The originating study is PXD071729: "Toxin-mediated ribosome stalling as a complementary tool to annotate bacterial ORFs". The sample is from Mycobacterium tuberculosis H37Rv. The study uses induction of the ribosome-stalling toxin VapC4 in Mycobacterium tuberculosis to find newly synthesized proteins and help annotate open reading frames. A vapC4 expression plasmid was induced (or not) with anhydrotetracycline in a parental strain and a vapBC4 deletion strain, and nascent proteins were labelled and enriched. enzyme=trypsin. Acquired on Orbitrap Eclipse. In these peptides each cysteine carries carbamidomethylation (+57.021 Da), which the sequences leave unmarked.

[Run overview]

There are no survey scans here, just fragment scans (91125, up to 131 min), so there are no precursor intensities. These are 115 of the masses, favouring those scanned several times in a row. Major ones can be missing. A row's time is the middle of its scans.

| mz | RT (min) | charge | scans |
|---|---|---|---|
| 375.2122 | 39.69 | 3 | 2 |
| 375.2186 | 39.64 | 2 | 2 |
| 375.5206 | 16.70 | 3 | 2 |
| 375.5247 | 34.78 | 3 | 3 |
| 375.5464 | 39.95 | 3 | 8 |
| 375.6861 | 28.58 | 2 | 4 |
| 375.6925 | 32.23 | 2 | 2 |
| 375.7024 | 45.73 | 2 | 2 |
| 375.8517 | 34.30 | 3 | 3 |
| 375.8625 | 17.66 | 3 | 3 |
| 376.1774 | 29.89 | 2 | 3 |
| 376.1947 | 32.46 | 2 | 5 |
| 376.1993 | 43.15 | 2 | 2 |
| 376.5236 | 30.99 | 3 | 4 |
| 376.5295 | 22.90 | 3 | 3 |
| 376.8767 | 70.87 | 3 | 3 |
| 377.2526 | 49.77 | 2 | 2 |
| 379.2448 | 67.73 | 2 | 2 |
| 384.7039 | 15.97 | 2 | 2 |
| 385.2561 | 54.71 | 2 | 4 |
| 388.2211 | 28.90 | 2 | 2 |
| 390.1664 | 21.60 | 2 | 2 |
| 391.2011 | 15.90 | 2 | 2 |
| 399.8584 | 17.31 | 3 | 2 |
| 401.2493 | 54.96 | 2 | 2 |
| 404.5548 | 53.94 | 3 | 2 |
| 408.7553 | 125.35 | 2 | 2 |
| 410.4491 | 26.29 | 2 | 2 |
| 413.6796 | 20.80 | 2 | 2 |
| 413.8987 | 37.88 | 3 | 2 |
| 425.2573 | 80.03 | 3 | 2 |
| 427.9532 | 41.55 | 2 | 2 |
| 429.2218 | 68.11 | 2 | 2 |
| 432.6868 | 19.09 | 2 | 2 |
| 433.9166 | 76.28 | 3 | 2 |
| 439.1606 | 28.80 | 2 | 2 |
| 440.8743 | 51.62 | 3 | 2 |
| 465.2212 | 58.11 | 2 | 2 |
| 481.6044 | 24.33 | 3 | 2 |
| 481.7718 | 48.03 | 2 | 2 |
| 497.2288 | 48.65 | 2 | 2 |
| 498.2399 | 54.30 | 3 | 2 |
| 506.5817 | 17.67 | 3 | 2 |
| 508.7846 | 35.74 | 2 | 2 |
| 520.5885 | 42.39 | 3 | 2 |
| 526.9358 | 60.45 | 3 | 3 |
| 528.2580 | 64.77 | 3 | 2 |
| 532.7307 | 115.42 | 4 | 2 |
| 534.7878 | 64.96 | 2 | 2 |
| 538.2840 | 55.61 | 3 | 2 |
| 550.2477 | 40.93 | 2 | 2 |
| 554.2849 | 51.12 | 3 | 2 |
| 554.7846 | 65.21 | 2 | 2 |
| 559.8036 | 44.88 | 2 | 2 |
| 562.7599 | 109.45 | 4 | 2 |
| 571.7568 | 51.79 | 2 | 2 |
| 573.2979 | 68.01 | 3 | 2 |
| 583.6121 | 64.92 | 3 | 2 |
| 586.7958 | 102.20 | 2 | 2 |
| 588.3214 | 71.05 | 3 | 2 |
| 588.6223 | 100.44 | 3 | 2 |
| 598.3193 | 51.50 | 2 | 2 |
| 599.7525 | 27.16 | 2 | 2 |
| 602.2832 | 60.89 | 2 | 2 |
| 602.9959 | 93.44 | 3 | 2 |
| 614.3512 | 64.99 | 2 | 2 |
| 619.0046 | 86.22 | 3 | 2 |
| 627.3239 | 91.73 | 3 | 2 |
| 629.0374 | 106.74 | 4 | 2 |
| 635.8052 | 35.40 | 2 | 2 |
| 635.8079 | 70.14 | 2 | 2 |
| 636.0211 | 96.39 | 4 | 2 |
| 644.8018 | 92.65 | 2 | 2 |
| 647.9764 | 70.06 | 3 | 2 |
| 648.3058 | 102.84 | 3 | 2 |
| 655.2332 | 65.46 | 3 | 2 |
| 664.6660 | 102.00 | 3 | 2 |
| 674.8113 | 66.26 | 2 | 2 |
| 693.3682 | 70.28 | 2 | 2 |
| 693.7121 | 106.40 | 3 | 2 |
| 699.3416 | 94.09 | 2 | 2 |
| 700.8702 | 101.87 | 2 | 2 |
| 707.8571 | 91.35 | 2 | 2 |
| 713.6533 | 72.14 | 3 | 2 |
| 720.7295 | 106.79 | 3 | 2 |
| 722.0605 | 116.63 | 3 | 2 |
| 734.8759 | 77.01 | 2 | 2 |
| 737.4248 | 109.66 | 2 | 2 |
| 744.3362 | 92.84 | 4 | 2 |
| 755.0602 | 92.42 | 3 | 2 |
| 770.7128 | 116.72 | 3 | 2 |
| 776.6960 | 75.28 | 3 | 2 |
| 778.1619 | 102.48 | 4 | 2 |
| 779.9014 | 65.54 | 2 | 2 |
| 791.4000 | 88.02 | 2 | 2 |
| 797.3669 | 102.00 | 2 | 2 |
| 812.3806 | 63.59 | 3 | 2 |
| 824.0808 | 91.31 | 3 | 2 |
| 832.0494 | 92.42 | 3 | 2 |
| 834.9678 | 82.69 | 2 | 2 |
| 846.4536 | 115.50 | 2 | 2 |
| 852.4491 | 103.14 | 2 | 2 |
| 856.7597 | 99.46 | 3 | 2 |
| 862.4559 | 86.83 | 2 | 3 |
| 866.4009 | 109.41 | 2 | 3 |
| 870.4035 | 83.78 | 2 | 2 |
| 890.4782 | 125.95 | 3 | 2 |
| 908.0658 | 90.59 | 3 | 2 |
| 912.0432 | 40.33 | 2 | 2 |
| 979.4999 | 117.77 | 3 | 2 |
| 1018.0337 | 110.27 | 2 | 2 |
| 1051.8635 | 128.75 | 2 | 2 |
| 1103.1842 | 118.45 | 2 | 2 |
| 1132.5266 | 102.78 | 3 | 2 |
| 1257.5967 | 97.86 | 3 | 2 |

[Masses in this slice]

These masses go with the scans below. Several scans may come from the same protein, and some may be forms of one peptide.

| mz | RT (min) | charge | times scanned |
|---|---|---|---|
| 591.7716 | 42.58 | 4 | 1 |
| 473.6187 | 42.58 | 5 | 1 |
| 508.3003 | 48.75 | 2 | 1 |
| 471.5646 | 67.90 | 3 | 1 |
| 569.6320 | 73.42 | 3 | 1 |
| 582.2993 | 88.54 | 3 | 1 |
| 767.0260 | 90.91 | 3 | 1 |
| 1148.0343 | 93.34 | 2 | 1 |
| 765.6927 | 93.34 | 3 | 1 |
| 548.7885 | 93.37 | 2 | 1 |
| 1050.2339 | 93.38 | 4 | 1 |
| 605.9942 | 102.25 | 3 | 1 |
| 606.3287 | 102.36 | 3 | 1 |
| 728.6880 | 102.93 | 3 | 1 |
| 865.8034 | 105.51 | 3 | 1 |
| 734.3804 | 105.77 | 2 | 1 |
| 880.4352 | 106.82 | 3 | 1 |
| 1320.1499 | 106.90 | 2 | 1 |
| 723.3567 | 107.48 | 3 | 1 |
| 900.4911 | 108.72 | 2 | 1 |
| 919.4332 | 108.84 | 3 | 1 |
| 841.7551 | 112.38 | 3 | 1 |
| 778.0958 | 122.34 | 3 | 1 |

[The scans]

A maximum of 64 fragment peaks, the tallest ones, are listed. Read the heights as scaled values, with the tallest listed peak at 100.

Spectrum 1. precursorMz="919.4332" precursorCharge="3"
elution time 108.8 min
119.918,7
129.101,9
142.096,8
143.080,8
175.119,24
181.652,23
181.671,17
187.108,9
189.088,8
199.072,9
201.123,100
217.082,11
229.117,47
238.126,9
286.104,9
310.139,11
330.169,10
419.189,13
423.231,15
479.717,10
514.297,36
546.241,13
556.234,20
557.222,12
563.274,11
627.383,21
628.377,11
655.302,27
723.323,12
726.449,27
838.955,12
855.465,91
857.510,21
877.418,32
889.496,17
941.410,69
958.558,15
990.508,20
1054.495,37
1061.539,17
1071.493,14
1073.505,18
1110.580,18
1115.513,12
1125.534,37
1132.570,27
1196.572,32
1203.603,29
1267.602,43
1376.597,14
Assignments:
175.12 y1
423.23 y3
941.41 y7
1054.50 y8
1125.53 y9
563.27 y9^2
1196.57 y10
1267.60 y11
229.12 b2
419.19 b3
1376.60 b12
877.42 y7-64
1061.54 y9-64
1132.57 y10-64
1203.60 y11-64
201.12 a2
143.08 int. AA
187.11 int. VS
189.09 int. DT-28
199.07 int. DT-18
217.08 int. DT
556.23 int. PSQQD
655.30 int. PSQQDV
Hits: {"DIW(kyn)PSQQDVSDTIAAAINQEM(ox)FTR": "40%", "something unlisted": "60%"}

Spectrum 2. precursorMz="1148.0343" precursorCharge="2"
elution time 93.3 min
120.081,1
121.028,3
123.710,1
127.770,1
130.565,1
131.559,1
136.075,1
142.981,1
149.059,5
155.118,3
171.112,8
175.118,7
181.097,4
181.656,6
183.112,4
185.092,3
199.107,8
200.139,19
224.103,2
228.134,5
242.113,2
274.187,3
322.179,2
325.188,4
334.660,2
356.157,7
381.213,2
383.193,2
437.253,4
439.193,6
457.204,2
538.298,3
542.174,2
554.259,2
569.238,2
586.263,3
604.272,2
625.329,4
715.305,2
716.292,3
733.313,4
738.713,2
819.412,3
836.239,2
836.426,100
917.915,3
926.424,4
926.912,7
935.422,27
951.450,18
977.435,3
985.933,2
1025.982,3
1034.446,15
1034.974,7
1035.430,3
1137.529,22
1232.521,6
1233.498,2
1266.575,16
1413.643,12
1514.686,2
Assignments:
175.12 y1
274.19 y2
437.25 y3
538.30 y4
625.33 y5
836.43 y7
951.45 y8
1137.53 y9
1266.58 y10
1413.64 y11
1514.69 y12
935.42 y16^2
228.13 b2
325.19 b3
926.42 y16-18^2
926.91 y16-17^2
977.44 y17-17^2
200.14 a2
171.11 int. PT-28
181.10 int. PT-18
185.09 int. PS
199.11 int. PT
224.10 int. PSG-18
242.11 int. PSG
356.16 int. PSGN
383.19 int. PTPS
457.20 int. PSGNT
554.26 int. PTPSGN
604.27 int. PSGNTF
120.08 immonium F
136.08 immonium Y
Hits: {"NLPTPSGNTFEWDPNSTYVR": "99%"}

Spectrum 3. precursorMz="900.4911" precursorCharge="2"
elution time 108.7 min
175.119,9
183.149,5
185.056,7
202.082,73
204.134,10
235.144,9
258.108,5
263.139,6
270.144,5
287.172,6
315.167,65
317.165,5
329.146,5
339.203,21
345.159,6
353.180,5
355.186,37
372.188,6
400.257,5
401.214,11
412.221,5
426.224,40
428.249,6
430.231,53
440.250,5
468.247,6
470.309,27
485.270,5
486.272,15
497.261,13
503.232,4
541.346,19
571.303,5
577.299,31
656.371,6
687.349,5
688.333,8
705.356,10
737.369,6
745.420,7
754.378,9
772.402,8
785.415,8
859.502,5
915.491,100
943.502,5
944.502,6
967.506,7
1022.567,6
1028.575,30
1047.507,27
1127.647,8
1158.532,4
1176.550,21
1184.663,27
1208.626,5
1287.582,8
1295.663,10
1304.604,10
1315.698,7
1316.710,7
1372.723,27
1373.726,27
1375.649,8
Assignments:
204.13 y2
430.23 y4
577.30 y5
705.36 y6
915.49 y8
1028.58 y9
1127.65 y10
1184.66 y11
1315.70 y12
1372.72 y13
202.08 b2
315.17 b3
428.25 b4
485.27 b5
772.40 b8
412.22 y4-18
687.35 y6-18
688.33 y6-17
185.06 b2-17
468.25 b5-17
287.17 a3
400.26 a4
339.20 int. PLQ
345.16 int. GMGV
486.27 int. PLQF
1316.71 y12 13C
1373.73 y13 13C
Hits: {"SNLIGMGVIPLQFPEGK": "99%"}

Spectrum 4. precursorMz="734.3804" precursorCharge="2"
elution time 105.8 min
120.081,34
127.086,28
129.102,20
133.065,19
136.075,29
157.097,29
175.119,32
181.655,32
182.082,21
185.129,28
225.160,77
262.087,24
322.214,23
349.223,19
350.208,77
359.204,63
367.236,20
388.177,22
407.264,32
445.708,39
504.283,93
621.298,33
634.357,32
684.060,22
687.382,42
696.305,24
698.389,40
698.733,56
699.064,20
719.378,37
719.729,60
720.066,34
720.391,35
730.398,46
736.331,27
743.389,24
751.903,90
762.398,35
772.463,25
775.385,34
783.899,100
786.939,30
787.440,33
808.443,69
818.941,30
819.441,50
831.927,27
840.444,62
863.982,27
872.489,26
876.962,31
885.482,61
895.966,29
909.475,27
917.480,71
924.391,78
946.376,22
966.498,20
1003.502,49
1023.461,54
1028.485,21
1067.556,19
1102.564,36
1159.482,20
Assignments:
182.08 y1
772.46 y7
262.09 b2
696.31 b6
1003.50 b9
1102.56 b10
136.08 immonium Y
Hits: {"M(ox)NYLASPPLVIAY": "55%", "something unlisted": "45%"}

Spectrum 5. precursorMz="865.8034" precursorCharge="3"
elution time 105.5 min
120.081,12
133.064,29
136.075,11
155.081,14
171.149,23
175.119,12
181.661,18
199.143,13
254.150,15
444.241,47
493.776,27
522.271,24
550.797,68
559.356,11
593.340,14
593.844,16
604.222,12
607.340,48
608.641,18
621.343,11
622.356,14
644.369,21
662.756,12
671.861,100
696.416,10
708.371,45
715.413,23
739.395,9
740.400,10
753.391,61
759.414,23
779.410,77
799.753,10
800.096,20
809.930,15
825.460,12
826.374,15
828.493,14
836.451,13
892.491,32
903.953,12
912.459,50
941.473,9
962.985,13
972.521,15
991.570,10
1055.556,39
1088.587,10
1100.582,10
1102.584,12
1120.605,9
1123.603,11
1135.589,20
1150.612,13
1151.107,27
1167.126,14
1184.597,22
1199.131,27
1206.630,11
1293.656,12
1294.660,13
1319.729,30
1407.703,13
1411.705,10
Assignments:
175.12 y1
522.27 y4
621.34 y5
708.37 y6
779.41 y7
892.49 y8
1055.56 y9
1184.60 y10
1150.61 y21^2
1199.13 y22^2
799.75 y22^3
199.14 b2
644.37 y6-64
715.41 y7-64
828.49 y8-64
1120.61 y10-64
171.15 a2
136.08 immonium Y
1151.11 y21^2 13C
Hits: {"VVPPGTGIVHQVNIEYLASVVM(ox)TR": "90%"}

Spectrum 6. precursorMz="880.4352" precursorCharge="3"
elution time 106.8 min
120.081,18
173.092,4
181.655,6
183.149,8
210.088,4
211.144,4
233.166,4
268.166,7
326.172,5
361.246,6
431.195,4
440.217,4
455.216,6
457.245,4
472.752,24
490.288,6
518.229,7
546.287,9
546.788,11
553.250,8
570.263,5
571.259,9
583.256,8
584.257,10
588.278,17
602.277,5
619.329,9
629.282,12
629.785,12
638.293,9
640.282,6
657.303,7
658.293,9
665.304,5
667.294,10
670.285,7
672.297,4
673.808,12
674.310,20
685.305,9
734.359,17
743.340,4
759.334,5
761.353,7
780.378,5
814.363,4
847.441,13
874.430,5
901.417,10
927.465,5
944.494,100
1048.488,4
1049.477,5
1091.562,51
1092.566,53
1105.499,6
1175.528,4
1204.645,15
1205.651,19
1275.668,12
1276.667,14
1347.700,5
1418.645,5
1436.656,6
Assignments:
361.25 y3
490.29 y4
619.33 y5
734.36 y6
847.44 y7
944.49 y8
472.75 y8^2
1091.56 y9
546.29 y9^2
1204.65 y10
1275.67 y11
173.09 b2
457.25 b5
588.28 b6
901.42 b9
1048.49 b10
1105.50 b11
927.47 y8-17
268.17 b3-18
440.22 b5-17
570.26 b6-18
571.26 b6-17
657.30 b7-18
658.29 b7-17
1418.65 b15-17
874.43 precursor-18^3
183.15 int. PI-28
211.14 int. PI
326.17 int. PID
431.20 int. PEFG
455.22 int. PIDE
518.23 int. PEFGS
584.26 int. PIDEE
685.31 int. PIDEET
120.08 immonium F
546.79 y9^2 13C
1092.57 y9 13C
1205.65 y10 13C
1276.67 y11 13C
Hits: {"ATLGNMSPEFGSTAAIFPIDEETIK": "99%"}

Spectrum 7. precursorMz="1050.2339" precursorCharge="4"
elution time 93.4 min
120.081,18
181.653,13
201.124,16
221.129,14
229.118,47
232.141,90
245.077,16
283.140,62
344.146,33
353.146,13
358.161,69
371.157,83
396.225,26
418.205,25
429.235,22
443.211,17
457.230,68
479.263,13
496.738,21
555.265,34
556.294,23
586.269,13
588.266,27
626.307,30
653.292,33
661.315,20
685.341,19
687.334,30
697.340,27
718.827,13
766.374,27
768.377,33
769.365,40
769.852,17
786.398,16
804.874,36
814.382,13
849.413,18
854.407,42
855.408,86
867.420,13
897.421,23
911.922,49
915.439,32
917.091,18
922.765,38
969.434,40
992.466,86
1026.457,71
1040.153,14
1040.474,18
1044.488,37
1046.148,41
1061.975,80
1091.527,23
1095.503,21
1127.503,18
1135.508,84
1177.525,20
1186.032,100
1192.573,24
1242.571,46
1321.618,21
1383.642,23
Assignments:
232.14 y2
418.21 y4
555.27 y5
626.31 y6
697.34 y7
768.38 y8
855.41 y9
992.47 y10
496.74 y10^2
1091.53 y11
1192.57 y12
1321.62 y13
661.32 y13^2
718.83 y14^2
804.87 y16^2
854.41 y17^2
911.92 y18^2
969.43 y19^2
1026.46 y20^2
1061.98 y21^2
1135.51 y22^2
1186.03 y23^2
1242.57 y24^2
1383.64 y27^2
922.77 y27^3
1046.15 y31^3
229.12 b2
358.16 b3
457.23 b4
556.29 b5
685.34 b6
814.38 b7
915.44 b8
1177.53 y23-17^2
897.42 b8-18
1044.49 b9-18
201.12 a2
429.24 a4
245.08 int. DE
283.14 int. PGQ
344.15 int. DEV
371.16 int. PASD
396.23 int. PGQL
443.21 int. DEVV
120.08 immonium F
Hits: {"LDEVVEETFPASDPGQLTFANDDVATDETVHSAAAHADGR": "99%"}

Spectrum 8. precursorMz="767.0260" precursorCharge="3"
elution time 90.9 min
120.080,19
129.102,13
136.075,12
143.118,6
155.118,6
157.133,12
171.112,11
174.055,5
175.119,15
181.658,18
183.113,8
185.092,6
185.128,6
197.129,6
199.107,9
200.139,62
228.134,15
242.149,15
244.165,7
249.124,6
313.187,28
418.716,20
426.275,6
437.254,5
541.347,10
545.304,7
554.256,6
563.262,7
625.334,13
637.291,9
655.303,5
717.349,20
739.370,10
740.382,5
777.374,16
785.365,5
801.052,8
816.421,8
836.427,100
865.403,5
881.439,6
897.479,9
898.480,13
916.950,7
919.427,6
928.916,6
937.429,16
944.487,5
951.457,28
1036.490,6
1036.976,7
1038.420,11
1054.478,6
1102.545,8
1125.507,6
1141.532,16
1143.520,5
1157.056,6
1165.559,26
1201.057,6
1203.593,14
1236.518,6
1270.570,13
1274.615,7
Compared with scan 2, this peptide measures about 4.00 Da heavier. Shared peaks include that scan's b2, y1, y3, y5, y7 and y8. Shifted by that mass, divided by the ion's charge: scan 2's y9 to 1141.53, y10 to 1270.57, y16^2 to 937.43.
Assignments:
175.12 y1
437.25 y3
625.33 y5
739.37 y6
836.43 y7
418.72 y7^2
951.46 y8
1141.53 y9
1270.57 y10
937.43 y16^2
1036.49 y18^2
228.13 b2
928.92 y16-17^2
865.40 b9-17
200.14 a2
171.11 int. PT-28
185.09 int. PS
199.11 int. PT
249.12 int. TF
554.26 int. PTPSGN
120.08 immonium F
136.08 immonium Y
Hits: {"NLPTPSGNTFEW(kyn)DPNSTYVR": "90%"}

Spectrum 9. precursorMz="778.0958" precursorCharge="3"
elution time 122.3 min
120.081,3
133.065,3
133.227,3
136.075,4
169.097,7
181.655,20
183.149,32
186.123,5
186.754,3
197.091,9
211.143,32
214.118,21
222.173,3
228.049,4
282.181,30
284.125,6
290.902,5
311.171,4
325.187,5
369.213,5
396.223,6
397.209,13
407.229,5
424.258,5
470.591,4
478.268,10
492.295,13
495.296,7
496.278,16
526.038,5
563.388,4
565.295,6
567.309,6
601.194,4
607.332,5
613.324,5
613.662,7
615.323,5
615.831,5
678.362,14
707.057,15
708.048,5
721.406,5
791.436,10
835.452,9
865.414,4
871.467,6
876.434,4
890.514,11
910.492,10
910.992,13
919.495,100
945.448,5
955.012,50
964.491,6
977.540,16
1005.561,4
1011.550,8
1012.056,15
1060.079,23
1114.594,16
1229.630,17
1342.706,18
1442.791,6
Assignments:
492.30 y4
678.36 y6
791.44 y7
396.22 y7^2
890.51 y8
977.54 y9
1114.59 y10
1229.63 y11
615.32 y11^2
1342.71 y12
721.41 y13^2
835.45 y15^2
919.50 y17^2
955.01 y18^2
1011.55 y19^2
1060.08 y20^2
707.06 y20^3
214.12 b2
311.17 b3
424.26 b4
495.30 b5
1442.79 b14
910.49 y17-18^2
910.99 y17-17^2
197.09 b2-17
407.23 b4-17
478.27 b5-17
186.12 a2
169.10 int. AP
183.15 int. PL-28
211.14 int. PL
282.18 int. PLA
284.13 int. PAD
325.19 int. NPL
397.21 int. PADL
496.28 int. PADLV
565.30 int. PLAPAD
120.08 immonium F
1012.06 y19^2 13C
Hits: {"VNPLAPADLVIDHSVIADLFGR": "99%"}

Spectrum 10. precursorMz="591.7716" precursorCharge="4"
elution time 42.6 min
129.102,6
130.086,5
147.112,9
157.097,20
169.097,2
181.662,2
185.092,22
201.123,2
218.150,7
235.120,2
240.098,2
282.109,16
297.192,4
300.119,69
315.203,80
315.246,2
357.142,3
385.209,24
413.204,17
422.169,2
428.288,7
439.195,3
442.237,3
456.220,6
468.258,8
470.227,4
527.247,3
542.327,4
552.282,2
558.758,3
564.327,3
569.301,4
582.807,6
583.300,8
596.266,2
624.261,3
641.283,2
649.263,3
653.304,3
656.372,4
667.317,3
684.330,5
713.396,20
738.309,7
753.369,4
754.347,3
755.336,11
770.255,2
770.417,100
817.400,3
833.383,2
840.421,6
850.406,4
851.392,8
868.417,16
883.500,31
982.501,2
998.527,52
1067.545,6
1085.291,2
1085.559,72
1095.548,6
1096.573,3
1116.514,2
Assignments:
147.11 y1
468.26 y4
817.40 y7
1116.51 y10
558.76 y10^2
129.10 y1-18
130.09 y1-17
240.10 b2-18
653.30 b5-18
Hits: {"EQIYHYVGNGSPDSPHDPHSK": "60%", "something unlisted": "40%"}

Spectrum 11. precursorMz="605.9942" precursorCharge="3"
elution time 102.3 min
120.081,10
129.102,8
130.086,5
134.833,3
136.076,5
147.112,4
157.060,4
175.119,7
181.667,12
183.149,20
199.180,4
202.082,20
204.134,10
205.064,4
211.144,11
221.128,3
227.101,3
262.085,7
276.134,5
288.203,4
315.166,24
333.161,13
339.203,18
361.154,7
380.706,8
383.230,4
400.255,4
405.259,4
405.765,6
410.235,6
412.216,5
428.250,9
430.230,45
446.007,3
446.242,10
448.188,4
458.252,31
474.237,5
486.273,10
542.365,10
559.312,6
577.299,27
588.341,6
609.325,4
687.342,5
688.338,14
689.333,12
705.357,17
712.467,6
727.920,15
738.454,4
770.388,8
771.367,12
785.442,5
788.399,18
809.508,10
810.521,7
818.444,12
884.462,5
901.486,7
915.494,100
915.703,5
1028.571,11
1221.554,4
Compared with scan 3, this peptide measures about 15.99 Da heavier. The peaks in common include that scan's b3, b4, y2, y4, y5, y6, y8 and y9. Shifted by that mass: scan 3's b8 to 788.40.
Assignments:
147.11 y1
204.13 y2
430.23 y4
577.30 y5
705.36 y6
818.44 y7
915.49 y8
458.25 y8^2
1028.57 y9
202.08 b2
315.17 b3
428.25 b4
689.33 b7
788.40 b8
901.49 b9
129.10 y1-18
130.09 y1-17
412.22 y4-18
687.34 y6-18
688.34 y6-17
410.24 b4-18
770.39 b8-18
771.37 b8-17
884.46 b9-17
400.26 a4
183.15 int. IP-28
205.06 int. GM(ox)
211.14 int. IP
227.10 int. PE
262.09 int. GM(ox)G
276.13 int. QF
339.20 int. PLQ
361.15 int. GM(ox)GV
486.27 int. PLQF
120.08 immonium F
Hits: {"SNLIGM(ox)GVIPLQFPEGK": "99%"}

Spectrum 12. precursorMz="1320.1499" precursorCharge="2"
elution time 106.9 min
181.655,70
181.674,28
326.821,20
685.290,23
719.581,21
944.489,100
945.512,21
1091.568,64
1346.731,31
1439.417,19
Assignments:
944.49 y8
1091.57 y9
1346.73 y12
Hits: {"ATLGNMSPEFGSTAAIFPIDEETIK": "60%", "something unlisted": "40%"}

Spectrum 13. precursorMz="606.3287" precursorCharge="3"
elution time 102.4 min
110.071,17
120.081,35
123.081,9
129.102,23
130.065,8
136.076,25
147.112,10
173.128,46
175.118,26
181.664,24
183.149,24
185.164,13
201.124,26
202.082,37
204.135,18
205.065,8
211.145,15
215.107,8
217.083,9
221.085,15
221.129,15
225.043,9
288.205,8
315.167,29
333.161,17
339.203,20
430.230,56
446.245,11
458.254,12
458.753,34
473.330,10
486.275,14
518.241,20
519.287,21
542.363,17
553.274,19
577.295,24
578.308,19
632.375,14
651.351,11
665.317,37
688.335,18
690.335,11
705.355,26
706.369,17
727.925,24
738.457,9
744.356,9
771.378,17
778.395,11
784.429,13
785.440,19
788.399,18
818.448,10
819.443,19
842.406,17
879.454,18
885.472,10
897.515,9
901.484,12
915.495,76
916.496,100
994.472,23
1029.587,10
Assignments:
147.11 y1
204.14 y2
430.23 y4
577.30 y5
705.36 y6
818.45 y7
915.50 y8
458.25 y8^2
202.08 b2
315.17 b3
788.40 b8
901.48 b9
129.10 y1-18
688.34 y6-17
771.38 b8-17
339.20 int. PLQ
486.28 int. PLQF
120.08 immonium F
458.75 y8^2 13C
916.50 y8 13C
Hits: {"SNLIGM(ox)GVIPLQFPEGK at M+1": "99%"}

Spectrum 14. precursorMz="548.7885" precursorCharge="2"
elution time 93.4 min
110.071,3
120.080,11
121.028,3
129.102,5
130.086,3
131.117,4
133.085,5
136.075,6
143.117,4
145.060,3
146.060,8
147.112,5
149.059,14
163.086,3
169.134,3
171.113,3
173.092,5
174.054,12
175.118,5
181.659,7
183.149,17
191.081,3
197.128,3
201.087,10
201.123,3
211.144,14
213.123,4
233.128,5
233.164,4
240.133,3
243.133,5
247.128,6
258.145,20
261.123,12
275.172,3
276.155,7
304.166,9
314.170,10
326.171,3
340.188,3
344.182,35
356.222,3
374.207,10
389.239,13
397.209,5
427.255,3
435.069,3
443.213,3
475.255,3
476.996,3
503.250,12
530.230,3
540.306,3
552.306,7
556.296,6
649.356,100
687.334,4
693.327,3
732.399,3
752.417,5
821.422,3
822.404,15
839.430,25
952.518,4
Assignments:
147.11 y1
276.16 y2
389.24 y3
552.31 y4
649.36 y5
839.43 y6
952.52 y7
145.06 b2
258.15 b3
821.42 b7
129.10 y1-18
130.09 y1-17
822.40 y6-17
240.13 b3-18
143.12 int. GL-28
171.11 int. GL
233.13 int. PY-28
243.13 int. LE
261.12 int. PY
304.17 int. LW(kyn)
374.21 int. PYL
503.25 int. PYLE
136.08 immonium Y
Hits: {"SGLW(kyn)PYLEK": "90%"}

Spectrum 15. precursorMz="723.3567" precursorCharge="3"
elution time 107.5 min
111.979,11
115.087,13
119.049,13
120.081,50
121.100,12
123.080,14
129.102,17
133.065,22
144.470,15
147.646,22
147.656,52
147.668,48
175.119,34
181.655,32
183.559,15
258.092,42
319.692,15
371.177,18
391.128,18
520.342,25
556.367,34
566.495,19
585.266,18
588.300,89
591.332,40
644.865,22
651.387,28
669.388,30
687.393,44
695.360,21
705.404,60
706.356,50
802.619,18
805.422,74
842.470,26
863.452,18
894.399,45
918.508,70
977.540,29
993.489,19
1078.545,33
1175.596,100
Assignments:
175.12 y1
591.33 y5
706.36 y6
805.42 y7
918.51 y8
1078.55 y9
1175.60 y10
588.30 y10^2
894.40 b8
993.49 b9
258.09 int. PC
371.18 int. PCI
391.13 int. M(ox)QD
120.08 immonium F
Hits: {"VVM(ox)QDFTGVPCIVDLATMR": "90%"}

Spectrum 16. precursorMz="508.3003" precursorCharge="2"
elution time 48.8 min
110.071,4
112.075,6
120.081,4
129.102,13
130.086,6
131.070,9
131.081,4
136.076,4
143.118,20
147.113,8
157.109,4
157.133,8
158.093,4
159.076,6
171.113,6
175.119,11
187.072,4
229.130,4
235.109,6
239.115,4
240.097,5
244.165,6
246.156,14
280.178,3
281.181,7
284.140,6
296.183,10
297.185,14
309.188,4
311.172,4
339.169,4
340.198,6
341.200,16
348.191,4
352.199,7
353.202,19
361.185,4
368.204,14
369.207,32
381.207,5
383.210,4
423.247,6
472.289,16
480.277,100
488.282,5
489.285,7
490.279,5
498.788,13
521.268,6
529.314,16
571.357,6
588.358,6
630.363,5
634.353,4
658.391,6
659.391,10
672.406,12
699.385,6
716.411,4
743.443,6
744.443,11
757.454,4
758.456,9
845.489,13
Assignments:
147.11 y1
529.31 y4
744.44 y6
845.49 y7
423.25 y7^2
171.11 b2
129.10 y1-18
130.09 y1-17
143.12 a2
244.17 a3
Hits: {"GLTSKPWVK": "99%"}

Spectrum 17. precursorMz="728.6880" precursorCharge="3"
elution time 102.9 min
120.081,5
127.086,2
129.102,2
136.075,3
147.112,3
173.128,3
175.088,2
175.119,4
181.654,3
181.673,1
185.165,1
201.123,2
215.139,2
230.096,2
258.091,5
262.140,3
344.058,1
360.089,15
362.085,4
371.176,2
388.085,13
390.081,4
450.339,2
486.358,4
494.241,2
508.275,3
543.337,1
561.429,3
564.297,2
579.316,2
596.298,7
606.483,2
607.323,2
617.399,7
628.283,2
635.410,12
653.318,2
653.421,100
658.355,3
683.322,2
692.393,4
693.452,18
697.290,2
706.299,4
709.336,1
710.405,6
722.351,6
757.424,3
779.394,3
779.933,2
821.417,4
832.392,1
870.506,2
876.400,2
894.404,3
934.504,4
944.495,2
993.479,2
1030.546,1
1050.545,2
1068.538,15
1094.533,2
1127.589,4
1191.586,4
Relative to scan 15, this peptide measures about 15.99 Da heavier. Recurring here: scan 15's b8, b9 and y1. Moved by the same mass: that scan's y5 to 607.32, y6 to 722.35, y7 to 821.42, y8 to 934.50, y9 to 1094.53.
Assignments:
175.12 y1
494.24 y4
607.32 y5
722.35 y6
821.42 y7
934.50 y8
1094.53 y9
1191.59 y10
596.30 y10^2
894.40 b8
993.48 b9
658.36 y6-64
757.42 y7-64
870.51 y8-64
1127.59 y10-64
564.30 y10-64^2
876.40 b8-18
120.08 immonium F
Hits: {"VVM(ox)QDFTGVPCIVDLATM(ox)R": "90%"}

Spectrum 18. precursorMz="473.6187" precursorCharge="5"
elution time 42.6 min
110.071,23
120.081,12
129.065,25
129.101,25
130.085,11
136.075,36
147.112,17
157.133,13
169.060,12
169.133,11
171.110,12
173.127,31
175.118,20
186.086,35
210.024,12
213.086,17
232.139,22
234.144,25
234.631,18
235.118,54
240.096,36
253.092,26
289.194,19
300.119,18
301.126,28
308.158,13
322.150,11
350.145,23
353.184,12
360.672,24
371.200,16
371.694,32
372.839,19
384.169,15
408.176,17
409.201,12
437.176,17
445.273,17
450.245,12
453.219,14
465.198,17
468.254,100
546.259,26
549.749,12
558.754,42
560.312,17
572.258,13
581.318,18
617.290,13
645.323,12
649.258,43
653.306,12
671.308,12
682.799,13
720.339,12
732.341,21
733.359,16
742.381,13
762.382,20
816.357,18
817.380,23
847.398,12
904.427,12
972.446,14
Assignments:
147.11 y1
234.14 y2
468.25 y4
234.63 y4^2
720.34 y6
360.67 y6^2
817.38 y7
409.20 y7^2
904.43 y8
558.75 y10^2
372.84 y10^3
671.31 b5
129.10 y1-18
130.09 y1-17
450.25 y4-18
549.75 y10-18^2
240.10 b2-18
353.18 b3-18
653.31 b5-18
816.36 b6-18
972.45 b8-18
572.26 b10-18^2
213.09 int. PD
235.12 int. PH
253.09 int. HD
300.12 int. SPD
301.13 int. YH
322.15 int. SPH
350.15 int. PHD
437.18 int. DSPH
649.26 int. PDSPHD
110.07 immonium H
136.08 immonium Y
Hits: {"EQIYHYVGNGSPDSPHDPHSK": "90%"}

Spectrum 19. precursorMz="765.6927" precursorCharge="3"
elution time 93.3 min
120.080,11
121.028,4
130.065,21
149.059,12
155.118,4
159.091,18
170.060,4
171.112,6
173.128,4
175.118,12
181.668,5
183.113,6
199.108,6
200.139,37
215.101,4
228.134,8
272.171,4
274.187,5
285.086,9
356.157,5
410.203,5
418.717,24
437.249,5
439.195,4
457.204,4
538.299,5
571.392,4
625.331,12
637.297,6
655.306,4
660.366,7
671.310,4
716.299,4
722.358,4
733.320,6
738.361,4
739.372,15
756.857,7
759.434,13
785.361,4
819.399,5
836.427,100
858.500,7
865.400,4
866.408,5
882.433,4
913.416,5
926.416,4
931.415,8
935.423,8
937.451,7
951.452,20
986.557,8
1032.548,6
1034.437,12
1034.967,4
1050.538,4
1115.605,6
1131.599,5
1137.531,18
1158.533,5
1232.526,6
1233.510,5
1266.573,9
The same neutral mass as scan 2, at another charge and at about the same time. Recurring here: that scan's y3, y4, y5, y7, y8, y9, y10 and y16^2.
Assignments:
175.12 y1
274.19 y2
437.25 y3
538.30 y4
625.33 y5
739.37 y6
836.43 y7
418.72 y7^2
951.45 y8
1137.53 y9
1266.57 y10
935.42 y16^2
228.13 b2
882.43 b9
1158.53 b11
819.40 y7-17
410.20 y7-17^2
926.42 y16-18^2
865.40 b9-17
200.14 a2
171.11 int. PT-28
199.11 int. PT
356.16 int. PSGN
457.20 int. PSGNT
120.08 immonium F
159.09 immonium W
Hits: {"NLPTPSGNTFEWDPNSTYVR": "99%"}

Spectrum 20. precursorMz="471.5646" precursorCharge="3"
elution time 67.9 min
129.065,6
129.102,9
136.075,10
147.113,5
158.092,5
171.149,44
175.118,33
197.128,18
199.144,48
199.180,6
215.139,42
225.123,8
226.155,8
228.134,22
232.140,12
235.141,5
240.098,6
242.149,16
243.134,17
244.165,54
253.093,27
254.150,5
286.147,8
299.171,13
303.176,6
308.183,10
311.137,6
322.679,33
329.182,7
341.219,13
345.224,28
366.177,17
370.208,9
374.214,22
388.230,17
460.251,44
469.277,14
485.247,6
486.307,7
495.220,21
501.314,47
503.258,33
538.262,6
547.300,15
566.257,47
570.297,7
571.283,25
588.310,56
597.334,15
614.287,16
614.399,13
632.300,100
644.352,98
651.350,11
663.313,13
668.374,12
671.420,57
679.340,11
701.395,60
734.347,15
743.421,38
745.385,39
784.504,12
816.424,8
Assignments:
147.11 y1
244.17 y2
663.31 y5
734.35 y6
253.09 b2
366.18 b3
495.22 b4
566.26 b5
679.34 b6
129.10 y1-18
226.16 y2-18
538.26 a5
651.35 a6
Hits: {"DHIEAIANW(kyn)DPK": "40%", "something unlisted": "60%"}

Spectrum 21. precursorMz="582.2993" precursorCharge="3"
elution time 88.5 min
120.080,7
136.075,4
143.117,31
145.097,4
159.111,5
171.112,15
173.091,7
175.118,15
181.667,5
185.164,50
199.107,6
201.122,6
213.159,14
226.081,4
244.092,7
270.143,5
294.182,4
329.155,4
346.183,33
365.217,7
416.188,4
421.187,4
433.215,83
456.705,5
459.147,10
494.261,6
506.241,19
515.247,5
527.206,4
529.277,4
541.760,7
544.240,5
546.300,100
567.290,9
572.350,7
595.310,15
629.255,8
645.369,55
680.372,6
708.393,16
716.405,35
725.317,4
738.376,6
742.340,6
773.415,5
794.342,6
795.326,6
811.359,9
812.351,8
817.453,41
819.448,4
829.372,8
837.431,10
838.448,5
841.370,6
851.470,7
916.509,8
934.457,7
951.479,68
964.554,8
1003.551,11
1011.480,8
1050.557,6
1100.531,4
Assignments:
175.12 y1
346.18 y3
433.22 y4
546.30 y5
645.37 y6
716.41 y7
817.45 y8
916.51 y9
1003.55 y10
837.43 y16^2
171.11 b2
629.26 b6
742.34 b7
829.37 b8
1100.53 b11
329.16 y3-17
416.19 y4-17
529.28 y5-17
725.32 b7-17
811.36 b8-18
812.35 b8-17
1011.48 b10-18
143.12 a2
145.10 int. TA-28
173.09 int. TA
185.16 int. VL-28
201.12 int. LS
213.16 int. VL
459.15 int. NDND
Hits: {"AVNDNDLSVTAVLSGNR": "99%"}

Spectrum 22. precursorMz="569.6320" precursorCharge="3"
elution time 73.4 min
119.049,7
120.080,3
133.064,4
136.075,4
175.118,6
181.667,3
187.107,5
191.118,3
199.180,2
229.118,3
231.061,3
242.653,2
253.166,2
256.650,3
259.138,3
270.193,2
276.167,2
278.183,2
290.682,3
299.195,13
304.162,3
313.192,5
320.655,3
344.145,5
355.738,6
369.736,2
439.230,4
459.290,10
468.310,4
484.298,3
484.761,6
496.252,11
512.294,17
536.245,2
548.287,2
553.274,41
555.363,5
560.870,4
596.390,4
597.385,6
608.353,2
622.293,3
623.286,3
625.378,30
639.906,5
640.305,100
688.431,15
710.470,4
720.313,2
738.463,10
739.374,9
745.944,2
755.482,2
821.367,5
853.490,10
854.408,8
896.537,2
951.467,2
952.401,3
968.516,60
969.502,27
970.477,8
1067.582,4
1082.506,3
Assignments:
175.12 y1
276.17 y2
439.23 y3
496.25 y4
553.27 y5
640.31 y6
320.66 y6^2
739.37 y7
854.41 y8
1082.51 y10
270.19 b2
512.29 b4
256.65 b4^2
625.38 b5
313.19 b5^2
738.46 b6
369.74 b6^2
853.49 b7
968.52 b8
484.76 b8^2
1067.58 b9
259.14 y2-17
536.25 y5-17
622.29 y6-18
952.40 y9-17
253.17 b2-17
608.35 b5-17
484.30 a4
597.39 a5
710.47 a6
187.11 int. VS
229.12 int. LD
231.06 int. DD
344.15 int. LDD
136.08 immonium Y
Hits: {"LRNQLLDDVSGGYTR": "99%"}

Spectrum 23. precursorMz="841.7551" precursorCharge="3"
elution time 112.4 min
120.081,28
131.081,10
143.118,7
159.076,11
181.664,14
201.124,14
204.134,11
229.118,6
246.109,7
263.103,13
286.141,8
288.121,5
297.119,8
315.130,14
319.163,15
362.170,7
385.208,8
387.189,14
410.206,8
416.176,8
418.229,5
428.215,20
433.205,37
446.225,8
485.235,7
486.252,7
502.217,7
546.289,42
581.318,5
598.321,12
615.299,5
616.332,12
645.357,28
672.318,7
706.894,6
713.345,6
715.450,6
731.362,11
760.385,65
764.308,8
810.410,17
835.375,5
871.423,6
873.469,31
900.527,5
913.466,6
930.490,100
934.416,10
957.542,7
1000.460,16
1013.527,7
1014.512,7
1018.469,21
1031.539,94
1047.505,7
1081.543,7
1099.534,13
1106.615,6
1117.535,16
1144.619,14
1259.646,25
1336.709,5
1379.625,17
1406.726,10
Assignments:
204.13 y2
319.16 y3
433.21 y4
546.29 y5
645.36 y6
760.39 y7
873.47 y8
930.49 y9
1031.54 y10
1144.62 y11
1259.65 y12
1406.73 y13
159.08 b2
246.11 b3
446.23 b5
616.33 b7
731.36 b8
1018.47 b11
1117.54 b12
1379.63 b14
416.18 y4-17
913.47 y9-17
1013.53 y10-18
1014.51 y10-17
315.13 b4-18
428.22 b5-18
485.24 b6-18
598.32 b7-18
713.35 b8-18
871.42 b10-18
1000.46 b11-18
1099.53 b12-18
131.08 a2
418.23 a5
201.12 int. SL
229.12 int. LD
263.10 int. FD
286.14 int. GLD
288.12 int. GTE
362.17 int. VFD
385.21 int. GIDV
387.19 int. LDGT
120.08 immonium F
Hits: {"SASSLGLDGTEVFDITGIDVLNDGK": "99%"}

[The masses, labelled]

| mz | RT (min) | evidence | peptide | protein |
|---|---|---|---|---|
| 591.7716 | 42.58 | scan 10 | EQIYHYVGNGSPDSPHDPHSK (uncertain) | acn, if the peptide is right |
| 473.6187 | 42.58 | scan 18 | EQIYHYVGNGSPDSPHDPHSK | acn |
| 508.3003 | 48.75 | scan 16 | GLTSKPWVK | acn |
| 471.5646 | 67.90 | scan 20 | DHIEAIANW(kyn)DPK (only a guess) | acn, if the peptide is right |
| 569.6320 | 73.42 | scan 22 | LRNQLLDDVSGGYTR | acn |
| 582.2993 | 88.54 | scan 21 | AVNDNDLSVTAVLSGNR | acn |
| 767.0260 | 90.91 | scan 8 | NLPTPSGNTFEW(kyn)DPNSTYVR | acn |
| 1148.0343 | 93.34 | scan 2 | NLPTPSGNTFEWDPNSTYVR | acn |
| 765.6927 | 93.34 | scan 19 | NLPTPSGNTFEWDPNSTYVR | acn |
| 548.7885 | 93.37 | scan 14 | SGLW(kyn)PYLEK | acn |
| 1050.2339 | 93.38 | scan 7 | LDEVVEETFPASDPGQLTFANDDVATDETVHSAAAHADGR | acn |
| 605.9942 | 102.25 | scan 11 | SNLIGM(ox)GVIPLQFPEGK | acn |
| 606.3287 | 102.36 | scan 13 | SNLIGM(ox)GVIPLQFPEGK at M+1 | acn |
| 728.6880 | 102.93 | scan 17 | VVM(ox)QDFTGVPCIVDLATM(ox)R | acn |
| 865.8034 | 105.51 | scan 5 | VVPPGTGIVHQVNIEYLASVVM(ox)TR | acn |
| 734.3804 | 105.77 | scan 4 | M(ox)NYLASPPLVIAY (uncertain) | acn, if the peptide is right |
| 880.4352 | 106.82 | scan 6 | ATLGNMSPEFGSTAAIFPIDEETIK | acn |
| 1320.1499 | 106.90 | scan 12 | ATLGNMSPEFGSTAAIFPIDEETIK (uncertain) | acn, if the peptide is right |
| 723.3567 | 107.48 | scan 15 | VVM(ox)QDFTGVPCIVDLATMR | acn |
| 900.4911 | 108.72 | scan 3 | SNLIGMGVIPLQFPEGK | acn |
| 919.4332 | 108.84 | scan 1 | DIW(kyn)PSQQDVSDTIAAAINQEM(ox)FTR (only a guess) | acn, if the peptide is right |
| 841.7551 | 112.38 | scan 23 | SASSLGLDGTEVFDITGIDVLNDGK | acn |
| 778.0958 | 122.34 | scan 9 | VNPLAPADLVIDHSVIADLFGR | acn |

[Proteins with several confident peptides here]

- Scans 2, 3, 5, 6, 7, 8, 9, 11, 13, 14, 15, 16, 17, 18, 19, 21, 22 and 23: 13 peptides of Aconitate hydratase A (acn, O53166). These scans cover residues 84-102, 115-136, 170-193, 295-319, 389-449, 502-510, 527-535, 562-578, 667-686, 771-785 and 851-892 of its 943 residues. Scans 1, 4, 10, 12 and 20 may belong here too.